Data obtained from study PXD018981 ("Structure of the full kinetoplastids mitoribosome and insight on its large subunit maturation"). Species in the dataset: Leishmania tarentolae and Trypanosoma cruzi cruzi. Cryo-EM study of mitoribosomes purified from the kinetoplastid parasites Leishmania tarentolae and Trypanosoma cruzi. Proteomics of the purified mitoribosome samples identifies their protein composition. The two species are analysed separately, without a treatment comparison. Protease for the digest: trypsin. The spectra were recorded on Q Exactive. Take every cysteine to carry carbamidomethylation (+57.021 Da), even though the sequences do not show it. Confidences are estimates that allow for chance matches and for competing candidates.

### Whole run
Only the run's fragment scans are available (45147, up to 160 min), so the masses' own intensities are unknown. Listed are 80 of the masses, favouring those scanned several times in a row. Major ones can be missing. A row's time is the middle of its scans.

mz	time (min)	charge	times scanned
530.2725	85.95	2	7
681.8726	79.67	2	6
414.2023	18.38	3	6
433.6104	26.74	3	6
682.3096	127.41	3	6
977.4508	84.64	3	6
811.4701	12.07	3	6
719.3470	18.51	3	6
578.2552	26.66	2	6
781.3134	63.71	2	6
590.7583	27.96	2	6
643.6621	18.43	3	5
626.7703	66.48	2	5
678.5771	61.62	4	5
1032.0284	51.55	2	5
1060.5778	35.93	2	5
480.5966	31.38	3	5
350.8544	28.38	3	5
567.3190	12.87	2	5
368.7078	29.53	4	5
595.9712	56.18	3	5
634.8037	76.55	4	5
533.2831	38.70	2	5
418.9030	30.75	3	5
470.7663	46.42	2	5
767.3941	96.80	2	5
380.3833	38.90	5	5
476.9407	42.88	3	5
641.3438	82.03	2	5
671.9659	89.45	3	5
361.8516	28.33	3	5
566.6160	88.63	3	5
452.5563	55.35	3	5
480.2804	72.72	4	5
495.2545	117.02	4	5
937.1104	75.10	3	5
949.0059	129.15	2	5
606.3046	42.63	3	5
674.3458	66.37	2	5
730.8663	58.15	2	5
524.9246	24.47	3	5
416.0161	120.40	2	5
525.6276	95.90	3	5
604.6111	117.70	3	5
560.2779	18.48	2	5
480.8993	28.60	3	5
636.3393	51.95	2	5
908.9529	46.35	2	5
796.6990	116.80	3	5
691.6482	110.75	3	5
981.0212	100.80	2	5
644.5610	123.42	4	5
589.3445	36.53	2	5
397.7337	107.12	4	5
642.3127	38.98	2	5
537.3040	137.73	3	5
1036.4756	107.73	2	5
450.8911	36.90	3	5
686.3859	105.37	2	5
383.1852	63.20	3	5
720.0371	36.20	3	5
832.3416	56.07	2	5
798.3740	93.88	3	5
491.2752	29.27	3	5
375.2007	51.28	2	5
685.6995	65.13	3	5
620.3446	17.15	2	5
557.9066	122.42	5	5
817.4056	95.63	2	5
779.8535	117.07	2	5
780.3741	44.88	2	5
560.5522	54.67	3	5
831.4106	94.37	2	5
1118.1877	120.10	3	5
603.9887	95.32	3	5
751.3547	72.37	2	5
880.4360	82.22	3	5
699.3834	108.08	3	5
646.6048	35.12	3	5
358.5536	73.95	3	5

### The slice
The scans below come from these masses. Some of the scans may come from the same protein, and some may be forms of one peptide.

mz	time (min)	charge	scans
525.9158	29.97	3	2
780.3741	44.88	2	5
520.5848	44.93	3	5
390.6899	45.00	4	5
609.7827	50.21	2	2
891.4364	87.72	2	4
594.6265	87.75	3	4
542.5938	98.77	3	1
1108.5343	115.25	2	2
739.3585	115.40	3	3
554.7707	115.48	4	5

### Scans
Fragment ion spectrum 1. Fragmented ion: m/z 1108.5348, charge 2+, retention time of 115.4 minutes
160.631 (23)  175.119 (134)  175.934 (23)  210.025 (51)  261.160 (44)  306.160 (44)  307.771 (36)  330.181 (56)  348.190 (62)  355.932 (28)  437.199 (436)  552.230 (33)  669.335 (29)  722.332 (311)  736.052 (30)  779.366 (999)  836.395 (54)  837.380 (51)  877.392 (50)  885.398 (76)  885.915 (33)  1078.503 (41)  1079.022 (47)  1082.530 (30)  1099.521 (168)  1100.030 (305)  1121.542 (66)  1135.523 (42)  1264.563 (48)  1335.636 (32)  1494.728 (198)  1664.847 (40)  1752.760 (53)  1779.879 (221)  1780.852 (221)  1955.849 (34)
Call: LFSVPDHREIGQDAVDMMR - high, 99%
Labelled peaks:
| m/z | ion |
|---|---|
| 175.119 | y1 |
| 261.160 | b2 |
| 306.160 | y2 |
| 330.181 | b3-H2O |
| 348.190 | b3 |
| 437.199 | y3 |
| 552.230 | y4 |
| 722.332 | y6 |
| 779.366 | y13++ |
| 885.398 | y15++ |
| 1099.521 | parent-H2O++ |
| 1100.030 | parent-NH3++ |
| 1135.523 | y10 |
| 1264.563 | y11 |
| 1494.728 | b13 |
| 1664.847 | b15 |
| 1752.760 | y15-NH3 |
| 1779.879 | b16 |

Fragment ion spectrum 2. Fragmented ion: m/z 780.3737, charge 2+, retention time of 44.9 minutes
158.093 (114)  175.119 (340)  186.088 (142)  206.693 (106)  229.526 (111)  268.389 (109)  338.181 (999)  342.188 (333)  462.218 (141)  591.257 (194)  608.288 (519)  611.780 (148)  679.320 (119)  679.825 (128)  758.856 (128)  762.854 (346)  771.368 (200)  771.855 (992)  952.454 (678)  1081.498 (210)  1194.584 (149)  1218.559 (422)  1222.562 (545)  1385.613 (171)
Call: GQRHEPVTMGEYR - high, 99%
Labelled peaks:
| m/z | ion |
|---|---|
| 158.093 | a2 |
| 175.119 | y1 |
| 186.088 | b2 |
| 338.181 | y2 |
| 342.188 | b3 |
| 462.218 | b4-NH3 |
| 591.257 | b5-NH3 |
| 608.288 | b5 |
| 611.780 | b11++ |
| 679.320 | y11-NH3++ |
| 679.825 | y11-NH3++ M+1 |
| 771.368 | parent-H2O++ |
| 771.855 | parent-NH3++ |
| 952.454 | y8 |
| 1081.498 | y9 |
| 1218.559 | y10 |
| 1222.562 | b11 |
| 1385.613 | b12 |

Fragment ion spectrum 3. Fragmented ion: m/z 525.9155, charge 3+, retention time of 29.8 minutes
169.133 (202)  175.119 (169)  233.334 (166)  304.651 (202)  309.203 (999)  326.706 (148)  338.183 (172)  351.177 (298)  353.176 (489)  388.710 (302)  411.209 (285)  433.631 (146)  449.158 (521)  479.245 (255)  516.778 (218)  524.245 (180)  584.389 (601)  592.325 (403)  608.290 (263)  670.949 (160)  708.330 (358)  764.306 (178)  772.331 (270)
Relative to scan 2, this peptide measures about 15.99 Da heavier. Recurring here: that scan's b5, y1 and y2.
Call: GQRHEPVTM(ox)GEYR - high, 99%
Labelled peaks:
| m/z | ion |
|---|---|
| 175.119 | y1 |
| 304.651 | b5++ |
| 338.183 | y2 |
| 353.176 | b6++ |
| 479.245 | b4 |
| 524.245 | y4 |
| 608.290 | b5 |
| 708.330 | y6-CH4SO |
| 772.331 | y6 |

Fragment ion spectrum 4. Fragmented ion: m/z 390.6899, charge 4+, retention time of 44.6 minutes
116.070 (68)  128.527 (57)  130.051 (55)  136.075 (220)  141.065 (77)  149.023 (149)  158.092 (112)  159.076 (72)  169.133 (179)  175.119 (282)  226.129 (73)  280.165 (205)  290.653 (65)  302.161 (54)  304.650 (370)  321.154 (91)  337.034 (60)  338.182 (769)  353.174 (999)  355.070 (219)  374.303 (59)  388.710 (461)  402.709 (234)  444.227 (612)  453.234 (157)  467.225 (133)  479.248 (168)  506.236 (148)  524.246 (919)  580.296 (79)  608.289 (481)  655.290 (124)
The same neutral mass as scan 2, in a different charge state and at about the same time. Shared peaks include scan 2's b5, y1 and y2.
Call: GQRHEPVTMGEYR - high, 99%
Labelled peaks:
| m/z | ion |
|---|---|
| 136.075 | imm. Y |
| 158.092 | a2 |
| 175.119 | y1 |
| 304.650 | b5++ |
| 321.154 | y2-NH3 |
| 338.182 | y2 |
| 353.174 | b6++ |
| 402.709 | b7++ |
| 444.227 | b8-H2O++ |
| 453.234 | b8++ |
| 467.225 | y3 |
| 479.248 | b4 |
| 506.236 | y4-H2O |
| 524.246 | y4 |
| 580.296 | a5 |
| 608.289 | b5 |
| 655.290 | y5 |

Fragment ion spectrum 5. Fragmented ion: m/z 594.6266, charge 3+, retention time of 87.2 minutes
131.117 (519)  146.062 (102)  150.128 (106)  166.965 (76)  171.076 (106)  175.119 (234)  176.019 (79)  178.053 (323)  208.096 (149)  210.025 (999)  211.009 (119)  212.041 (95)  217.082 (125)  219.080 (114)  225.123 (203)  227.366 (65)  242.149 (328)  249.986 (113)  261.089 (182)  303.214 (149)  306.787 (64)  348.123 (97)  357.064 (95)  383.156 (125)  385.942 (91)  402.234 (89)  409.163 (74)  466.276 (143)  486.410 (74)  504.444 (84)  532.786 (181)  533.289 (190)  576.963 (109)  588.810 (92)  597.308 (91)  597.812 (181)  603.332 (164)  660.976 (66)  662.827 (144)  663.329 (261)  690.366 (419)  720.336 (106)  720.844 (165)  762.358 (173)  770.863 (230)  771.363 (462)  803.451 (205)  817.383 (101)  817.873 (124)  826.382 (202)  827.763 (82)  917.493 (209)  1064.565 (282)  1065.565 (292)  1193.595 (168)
Call: LQTDMEFNLSHYKR - high, 99%
Labelled peaks:
| m/z | ion |
|---|---|
| 175.119 | y1 |
| 225.123 | b2-NH3 |
| 242.149 | b2 |
| 303.214 | y2 |
| 348.123 | internal TDM |
| 402.234 | y6++ |
| 466.276 | y3 |
| 532.786 | y8++ |
| 533.289 | y8++ M+1 |
| 597.308 | y9++ |
| 603.332 | y4 |
| 662.827 | y10++ |
| 690.366 | y5 |
| 720.336 | y11++ |
| 762.358 | y12-NH3++ |
| 770.863 | y12++ |
| 803.451 | y6 |
| 826.382 | y13-NH3++ |
| 917.493 | y7 |
| 1064.565 | y8 |
| 1065.565 | y8 M+1 |
| 1193.595 | y9 |

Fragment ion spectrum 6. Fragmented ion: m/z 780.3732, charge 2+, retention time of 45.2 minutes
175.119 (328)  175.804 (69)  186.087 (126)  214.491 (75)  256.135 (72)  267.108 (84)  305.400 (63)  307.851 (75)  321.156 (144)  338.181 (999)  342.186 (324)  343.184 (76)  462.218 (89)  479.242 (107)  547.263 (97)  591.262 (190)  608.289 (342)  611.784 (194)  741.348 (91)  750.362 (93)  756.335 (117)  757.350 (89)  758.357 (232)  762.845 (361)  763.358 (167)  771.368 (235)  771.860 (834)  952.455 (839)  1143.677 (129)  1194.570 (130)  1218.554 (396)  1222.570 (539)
The same precursor as scan 2 and at about the same time. Shared peaks include that scan's b3, b5, b11, b11++, y1, y2, y8 and y10.
Call: GQRHEPVTMGEYR - high, 99%
Labelled peaks:
| m/z | ion |
|---|---|
| 175.119 | y1 |
| 186.087 | b2 |
| 267.108 | internal HE |
| 321.156 | y2-NH3 |
| 338.181 | y2 |
| 342.186 | b3 |
| 462.218 | b4-NH3 |
| 479.242 | b4 |
| 547.263 | b10++ |
| 591.262 | b5-NH3 |
| 608.289 | b5 |
| 611.784 | b11++ |
| 756.335 | y6 |
| 771.368 | parent-H2O++ |
| 771.860 | parent-NH3++ |
| 952.455 | y8 |
| 1194.570 | a11 |
| 1218.554 | y10 |
| 1222.570 | b11 |

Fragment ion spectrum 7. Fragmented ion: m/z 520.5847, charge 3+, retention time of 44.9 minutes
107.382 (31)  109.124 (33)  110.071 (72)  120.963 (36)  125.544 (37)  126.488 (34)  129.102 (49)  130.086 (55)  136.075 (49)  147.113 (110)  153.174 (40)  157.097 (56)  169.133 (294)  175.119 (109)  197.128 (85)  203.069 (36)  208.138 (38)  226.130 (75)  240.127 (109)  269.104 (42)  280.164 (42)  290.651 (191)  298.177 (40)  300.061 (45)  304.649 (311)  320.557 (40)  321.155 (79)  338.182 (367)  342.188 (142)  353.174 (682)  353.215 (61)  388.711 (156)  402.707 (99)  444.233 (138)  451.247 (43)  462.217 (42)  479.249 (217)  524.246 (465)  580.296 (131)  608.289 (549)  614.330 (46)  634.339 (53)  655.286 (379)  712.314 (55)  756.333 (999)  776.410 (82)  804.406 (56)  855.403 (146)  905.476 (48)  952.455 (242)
Same neutral mass as scan 6, in a different charge state and at about the same time. Recurring here: that scan's b3, b4, b5, y1, y2, y6 and y8.
Call: GQRHEPVTMGEYR - high, 99%
Labelled peaks:
| m/z | ion |
|---|---|
| 110.071 | imm. H |
| 136.075 | imm. Y |
| 169.133 | internal PV-CO |
| 175.119 | y1 |
| 197.128 | internal PV |
| 240.127 | b4++ |
| 280.164 | internal PVT-H2O |
| 298.177 | internal PVT |
| 304.649 | b5++ |
| 321.155 | y2-NH3 |
| 338.182 | y2 |
| 342.188 | b3 |
| 353.174 | b6++ |
| 402.707 | b7++ |
| 462.217 | b4-NH3 |
| 479.249 | b4 |
| 524.246 | y4 |
| 580.296 | a5 |
| 608.289 | b5 |
| 655.286 | y5 |
| 756.333 | y6 |
| 804.406 | b7 |
| 855.403 | y7 |
| 952.455 | y8 |

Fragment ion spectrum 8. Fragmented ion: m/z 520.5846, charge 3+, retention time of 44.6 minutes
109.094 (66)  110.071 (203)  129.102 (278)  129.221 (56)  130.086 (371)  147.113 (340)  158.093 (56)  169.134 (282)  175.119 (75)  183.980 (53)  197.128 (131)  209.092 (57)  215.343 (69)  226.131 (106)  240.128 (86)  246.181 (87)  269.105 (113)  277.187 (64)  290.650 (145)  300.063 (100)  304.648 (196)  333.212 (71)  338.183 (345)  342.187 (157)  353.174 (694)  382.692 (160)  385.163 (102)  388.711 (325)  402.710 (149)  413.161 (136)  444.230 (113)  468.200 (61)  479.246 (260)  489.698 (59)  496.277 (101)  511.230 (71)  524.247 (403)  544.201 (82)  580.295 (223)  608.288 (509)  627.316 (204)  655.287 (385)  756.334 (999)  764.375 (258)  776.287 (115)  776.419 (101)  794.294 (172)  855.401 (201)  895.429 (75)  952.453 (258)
The same neutral mass as scan 6, in a different charge state. The peaks in common include that scan's b3, b4, b5, y1, y2, y6 and y8.
Call: GQRHEPVTMGEYR - high, 99%
Labelled peaks:
| m/z | ion |
|---|---|
| 110.071 | imm. H |
| 158.093 | a2 |
| 169.134 | internal PV-CO |
| 175.119 | y1 |
| 197.128 | internal PV |
| 240.128 | b4++ |
| 304.648 | b5++ |
| 338.183 | y2 |
| 342.187 | b3 |
| 353.174 | b6++ |
| 402.710 | b7++ |
| 444.230 | b8-H2O++ |
| 479.246 | b4 |
| 524.247 | y4 |
| 580.295 | a5 |
| 608.288 | b5 |
| 655.287 | y5 |
| 756.334 | y6 |
| 855.401 | y7 |
| 952.453 | y8 |

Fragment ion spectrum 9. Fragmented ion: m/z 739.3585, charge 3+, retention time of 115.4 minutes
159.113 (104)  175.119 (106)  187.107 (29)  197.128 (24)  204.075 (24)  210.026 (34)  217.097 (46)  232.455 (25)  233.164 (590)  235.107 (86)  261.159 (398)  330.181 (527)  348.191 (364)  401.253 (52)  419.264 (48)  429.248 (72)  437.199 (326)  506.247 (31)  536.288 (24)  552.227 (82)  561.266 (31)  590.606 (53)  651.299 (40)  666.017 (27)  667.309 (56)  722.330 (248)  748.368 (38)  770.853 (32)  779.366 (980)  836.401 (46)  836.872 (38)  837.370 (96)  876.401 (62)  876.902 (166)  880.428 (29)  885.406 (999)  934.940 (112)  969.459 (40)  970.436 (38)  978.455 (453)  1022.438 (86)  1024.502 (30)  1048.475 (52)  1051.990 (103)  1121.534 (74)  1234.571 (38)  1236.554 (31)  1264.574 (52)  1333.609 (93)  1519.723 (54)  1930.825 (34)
Same neutral mass as scan 1, at another charge and at about the same time. Recurring here: that scan's b3, y1, y3, y4, y6, y11, y13++ and y15++.
Call: LFSVPDHREIGQDAVDMMR - high, 99%
Labelled peaks:
| m/z | ion |
|---|---|
| 159.113 | internal SV-CO |
| 175.119 | y1 |
| 187.107 | internal SV |
| 197.128 | internal VP |
| 217.097 | internal FS-H2O |
| 233.164 | a2 |
| 235.107 | internal FS |
| 261.159 | b2 |
| 330.181 | b3-H2O |
| 348.191 | b3 |
| 429.248 | b4-H2O |
| 437.199 | y3 |
| 506.247 | internal PDHR |
| 552.227 | y4 |
| 651.299 | y5 |
| 722.330 | y6 |
| 748.368 | internal PDHREI |
| 770.853 | y13-NH3++ |
| 779.366 | y13++ |
| 836.872 | y14++ |
| 876.401 | y15-H2O++ |
| 885.406 | y15++ |
| 934.940 | y16++ |
| 969.459 | y17-H2O++ |
| 978.455 | y17++ |
| 1022.438 | y9 |
| 1051.990 | y18++ |
| 1264.574 | y11 |

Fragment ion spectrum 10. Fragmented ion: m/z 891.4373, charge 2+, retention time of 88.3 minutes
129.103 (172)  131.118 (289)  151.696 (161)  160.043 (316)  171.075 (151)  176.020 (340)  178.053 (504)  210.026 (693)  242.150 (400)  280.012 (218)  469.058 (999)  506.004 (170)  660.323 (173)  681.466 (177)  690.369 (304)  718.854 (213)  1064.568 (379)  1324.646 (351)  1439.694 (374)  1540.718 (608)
The same neutral mass as scan 5, at another charge. Shared peaks include that scan's b2, y5 and y8.
Call: LQTDMEFNLSHYKR - fairly high, 90%
Labelled peaks:
| m/z | ion |
|---|---|
| 242.150 | b2 |
| 690.369 | y5 |
| 1064.568 | y8 |
| 1324.646 | y10 |
| 1540.718 | y12 |

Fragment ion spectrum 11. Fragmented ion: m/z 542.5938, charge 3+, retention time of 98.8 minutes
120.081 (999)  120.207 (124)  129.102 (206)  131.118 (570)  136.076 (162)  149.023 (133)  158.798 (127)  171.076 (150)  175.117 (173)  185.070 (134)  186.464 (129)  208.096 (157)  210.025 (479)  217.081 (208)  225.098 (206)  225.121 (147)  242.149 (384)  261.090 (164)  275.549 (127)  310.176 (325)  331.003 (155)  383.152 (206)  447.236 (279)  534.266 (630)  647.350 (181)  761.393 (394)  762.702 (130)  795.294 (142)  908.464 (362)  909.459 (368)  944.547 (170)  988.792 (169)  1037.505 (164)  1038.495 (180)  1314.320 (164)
Against scan 5, the neutral mass is about 156.10 Da lighter. Recurring here: that scan's b2. Shifted by that mass: scan 5's y3 to 310.176 (y2 here), y4 to 447.236 (y3 here), y5 to 534.266 (y4 here), y6 to 647.350 (y5 here), y7 to 761.393 (y6 here).
Call: LQTDMEFNLSHYK - high, 99%
Labelled peaks:
| m/z | ion |
|---|---|
| 120.081 | imm. F |
| 129.102 | y1-H2O |
| 136.076 | imm. Y |
| 217.081 | internal TD |
| 225.098 | internal SH |
| 225.121 | b2-NH3 |
| 242.149 | b2 |
| 261.090 | internal ME |
| 310.176 | y2 |
| 447.236 | y3 |
| 534.266 | y4 |
| 647.350 | y5 |
| 761.393 | y6 |
| 908.464 | y7 |
| 1037.505 | y8 |

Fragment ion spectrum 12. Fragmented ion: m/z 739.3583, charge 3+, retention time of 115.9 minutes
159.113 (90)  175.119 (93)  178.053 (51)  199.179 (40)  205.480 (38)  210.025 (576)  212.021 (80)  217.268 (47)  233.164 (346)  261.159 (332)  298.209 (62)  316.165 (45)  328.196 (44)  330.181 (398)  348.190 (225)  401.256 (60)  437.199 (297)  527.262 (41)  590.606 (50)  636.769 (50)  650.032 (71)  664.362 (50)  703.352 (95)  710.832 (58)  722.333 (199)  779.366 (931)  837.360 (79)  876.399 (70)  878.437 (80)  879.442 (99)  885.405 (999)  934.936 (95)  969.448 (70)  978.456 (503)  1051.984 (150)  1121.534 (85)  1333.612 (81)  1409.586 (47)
The same precursor as scan 9. The peaks in common include scan 9's y1, y3, y6, y13++, y15++, y16++, y17++ and y18++.
Call: LFSVPDHREIGQDAVDMMR - high, 99%
Labelled peaks:
| m/z | ion |
|---|---|
| 175.119 | y1 |
| 233.164 | a2 |
| 261.159 | b2 |
| 330.181 | b3-H2O |
| 348.190 | b3 |
| 437.199 | y3 |
| 710.832 | y12++ |
| 722.333 | y6 |
| 779.366 | y13++ |
| 837.360 | y7 |
| 876.399 | y15-H2O++ |
| 885.405 | y15++ |
| 934.936 | y16++ |
| 969.448 | y17-H2O++ |
| 978.456 | y17++ |
| 1051.984 | y18++ |

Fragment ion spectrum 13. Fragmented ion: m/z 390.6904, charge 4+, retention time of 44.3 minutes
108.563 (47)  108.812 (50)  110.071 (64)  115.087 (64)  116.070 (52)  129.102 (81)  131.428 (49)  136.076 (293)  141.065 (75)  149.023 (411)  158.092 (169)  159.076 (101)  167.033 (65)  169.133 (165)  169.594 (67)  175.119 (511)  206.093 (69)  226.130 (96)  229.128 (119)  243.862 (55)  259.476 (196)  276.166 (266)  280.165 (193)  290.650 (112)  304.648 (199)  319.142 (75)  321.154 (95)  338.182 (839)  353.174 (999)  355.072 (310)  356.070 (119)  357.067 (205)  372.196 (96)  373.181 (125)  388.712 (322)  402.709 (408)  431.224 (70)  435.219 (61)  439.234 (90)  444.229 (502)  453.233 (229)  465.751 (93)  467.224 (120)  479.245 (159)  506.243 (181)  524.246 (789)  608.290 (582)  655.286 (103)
Same neutral mass as scan 7, at another charge. The peaks in common include that scan's b5, b5++, b6++, b7++, y1, y2, y4 and y5.
Call: GQRHEPVTMGEYR - high, 99%
Labelled peaks:
| m/z | ion |
|---|---|
| 110.071 | imm. H |
| 136.076 | imm. Y |
| 158.092 | a2 |
| 169.594 | y2++ |
| 175.119 | y1 |
| 304.648 | b5++ |
| 319.142 | y5-H2O++ |
| 321.154 | y2-NH3 |
| 338.182 | y2 |
| 353.174 | b6++ |
| 402.709 | b7++ |
| 444.229 | b8-H2O++ |
| 453.233 | b8++ |
| 467.224 | y3 |
| 479.245 | b4 |
| 524.246 | y4 |
| 608.290 | b5 |
| 655.286 | y5 |

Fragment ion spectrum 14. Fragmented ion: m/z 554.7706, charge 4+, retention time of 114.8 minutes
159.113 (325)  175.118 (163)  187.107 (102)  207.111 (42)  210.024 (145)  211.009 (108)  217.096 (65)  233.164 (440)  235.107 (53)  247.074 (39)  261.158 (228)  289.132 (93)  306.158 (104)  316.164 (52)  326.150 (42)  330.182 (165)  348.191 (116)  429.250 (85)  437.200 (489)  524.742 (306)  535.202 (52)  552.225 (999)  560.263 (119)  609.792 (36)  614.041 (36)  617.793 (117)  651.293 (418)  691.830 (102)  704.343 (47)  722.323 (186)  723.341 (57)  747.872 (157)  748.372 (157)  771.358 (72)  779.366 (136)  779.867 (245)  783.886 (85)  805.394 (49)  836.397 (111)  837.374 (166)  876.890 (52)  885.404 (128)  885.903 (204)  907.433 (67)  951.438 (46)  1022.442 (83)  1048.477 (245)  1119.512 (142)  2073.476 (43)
Same neutral mass as scan 12, in a different charge state. Recurring here: that scan's b2, b3, y1, y3, y6, y13++ and y15++.
Call: LFSVPDHREIGQDAVDMMR - high, 99%
Labelled peaks:
| m/z | ion |
|---|---|
| 159.113 | internal SV-CO |
| 175.118 | y1 |
| 187.107 | internal SV |
| 207.111 | internal FS-CO |
| 217.096 | internal FS-H2O |
| 233.164 | a2 |
| 235.107 | internal FS |
| 247.074 | internal DM |
| 261.158 | b2 |
| 289.132 | y2-NH3 |
| 306.158 | y2 |
| 326.150 | y5++ |
| 330.182 | b3-H2O |
| 348.191 | b3 |
| 429.250 | b4-H2O |
| 437.200 | y3 |
| 535.202 | y4-NH3 |
| 552.225 | y4 |
| 651.293 | y5 |
| 722.323 | y6 |
| 747.872 | b13++ |
| 748.372 | internal PDHREI |
| 779.366 | y13++ |
| 779.867 | y13++ M+1 |
| 876.890 | y15-NH3++ |
| 885.404 | y15++ |
| 885.903 | y15++ M+1 |
| 1022.442 | y9 |

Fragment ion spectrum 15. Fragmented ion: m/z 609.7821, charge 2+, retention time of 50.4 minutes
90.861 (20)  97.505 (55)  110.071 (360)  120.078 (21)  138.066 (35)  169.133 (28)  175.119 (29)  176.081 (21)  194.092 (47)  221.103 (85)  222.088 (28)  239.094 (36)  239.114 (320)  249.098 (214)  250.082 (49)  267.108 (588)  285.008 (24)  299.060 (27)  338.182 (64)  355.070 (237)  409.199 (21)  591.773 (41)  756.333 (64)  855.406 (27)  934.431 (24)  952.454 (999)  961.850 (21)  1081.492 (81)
Relative to scan 4, this peptide measures about 341.18 Da lighter. The peaks in common include scan 4's y1 and y2. Shifted by that mass: that scan's b5 to 267.108 (b2 here).
Call: HEPVTMGEYR - high, 99%
Labelled peaks:
| m/z | ion |
|---|---|
| 110.071 | imm. H |
| 175.119 | y1 |
| 239.114 | a2 |
| 249.098 | b2-H2O |
| 267.108 | b2 |
| 338.182 | y2 |
| 756.333 | y6 |
| 855.406 | y7 |
| 952.454 | y8 |
| 1081.492 | y9 |

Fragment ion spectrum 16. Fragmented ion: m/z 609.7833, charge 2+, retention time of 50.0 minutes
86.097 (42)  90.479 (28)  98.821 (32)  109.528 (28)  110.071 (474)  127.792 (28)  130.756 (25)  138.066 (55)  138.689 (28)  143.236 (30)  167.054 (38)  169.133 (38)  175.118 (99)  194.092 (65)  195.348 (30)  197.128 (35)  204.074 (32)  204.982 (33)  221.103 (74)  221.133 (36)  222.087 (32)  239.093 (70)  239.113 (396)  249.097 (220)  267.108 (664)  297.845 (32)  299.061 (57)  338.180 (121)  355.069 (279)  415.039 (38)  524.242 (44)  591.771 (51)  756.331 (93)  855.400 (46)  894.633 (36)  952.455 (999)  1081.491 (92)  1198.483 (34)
Same precursor as scan 15 and at about the same time. Shared peaks include that scan's b2, y1, y2, y6, y7, y8 and y9.
Call: HEPVTMGEYR - high, 99%
Labelled peaks:
| m/z | ion |
|---|---|
| 110.071 | imm. H |
| 169.133 | internal PV-CO |
| 175.118 | y1 |
| 197.128 | internal PV |
| 239.113 | a2 |
| 249.097 | b2-H2O |
| 267.108 | b2 |
| 338.180 | y2 |
| 524.242 | y4 |
| 756.331 | y6 |
| 855.400 | y7 |
| 952.455 | y8 |
| 1081.491 | y9 |

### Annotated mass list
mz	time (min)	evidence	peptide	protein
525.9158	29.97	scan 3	GQRHEPVTM(ox)GEYR	Large ribosomal subunit protein mL43 (A0A2V2V6W7)
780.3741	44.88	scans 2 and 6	GQRHEPVTMGEYR	Large ribosomal subunit protein mL43 (A0A2V2V6W7)
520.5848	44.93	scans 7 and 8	GQRHEPVTMGEYR	Large ribosomal subunit protein mL43 (A0A2V2V6W7)
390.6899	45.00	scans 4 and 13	GQRHEPVTMGEYR	Large ribosomal subunit protein mL43 (A0A2V2V6W7)
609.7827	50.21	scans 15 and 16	HEPVTMGEYR	Large ribosomal subunit protein mL43 (A0A2V2V6W7)
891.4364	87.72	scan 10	LQTDMEFNLSHYKR	Large ribosomal subunit protein mL43 (A0A2V2V6W7)
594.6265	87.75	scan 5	LQTDMEFNLSHYKR	Large ribosomal subunit protein mL43 (A0A2V2V6W7)
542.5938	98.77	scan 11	LQTDMEFNLSHYK	Large ribosomal subunit protein mL43 (A0A2V2V6W7)
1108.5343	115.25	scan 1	LFSVPDHREIGQDAVDMMR	Large ribosomal subunit protein mL43 (A0A2V2V6W7)
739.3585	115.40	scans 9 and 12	LFSVPDHREIGQDAVDMMR	Large ribosomal subunit protein mL43 (A0A2V2V6W7)
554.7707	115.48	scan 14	LFSVPDHREIGQDAVDMMR	Large ribosomal subunit protein mL43 (A0A2V2V6W7)

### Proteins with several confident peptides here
- Scans 1, 2, 3, 4, 5, 6, 7, 8, 9, 10, 11, 12, 13, 14, 15 and 16: 5 peptides of Large ribosomal subunit protein mL43 (C4B63_129g46, A0A2V2V6W7, Trypanosoma cruzi). These scans cover residues 189-202 and 207-238 of its 260 residues.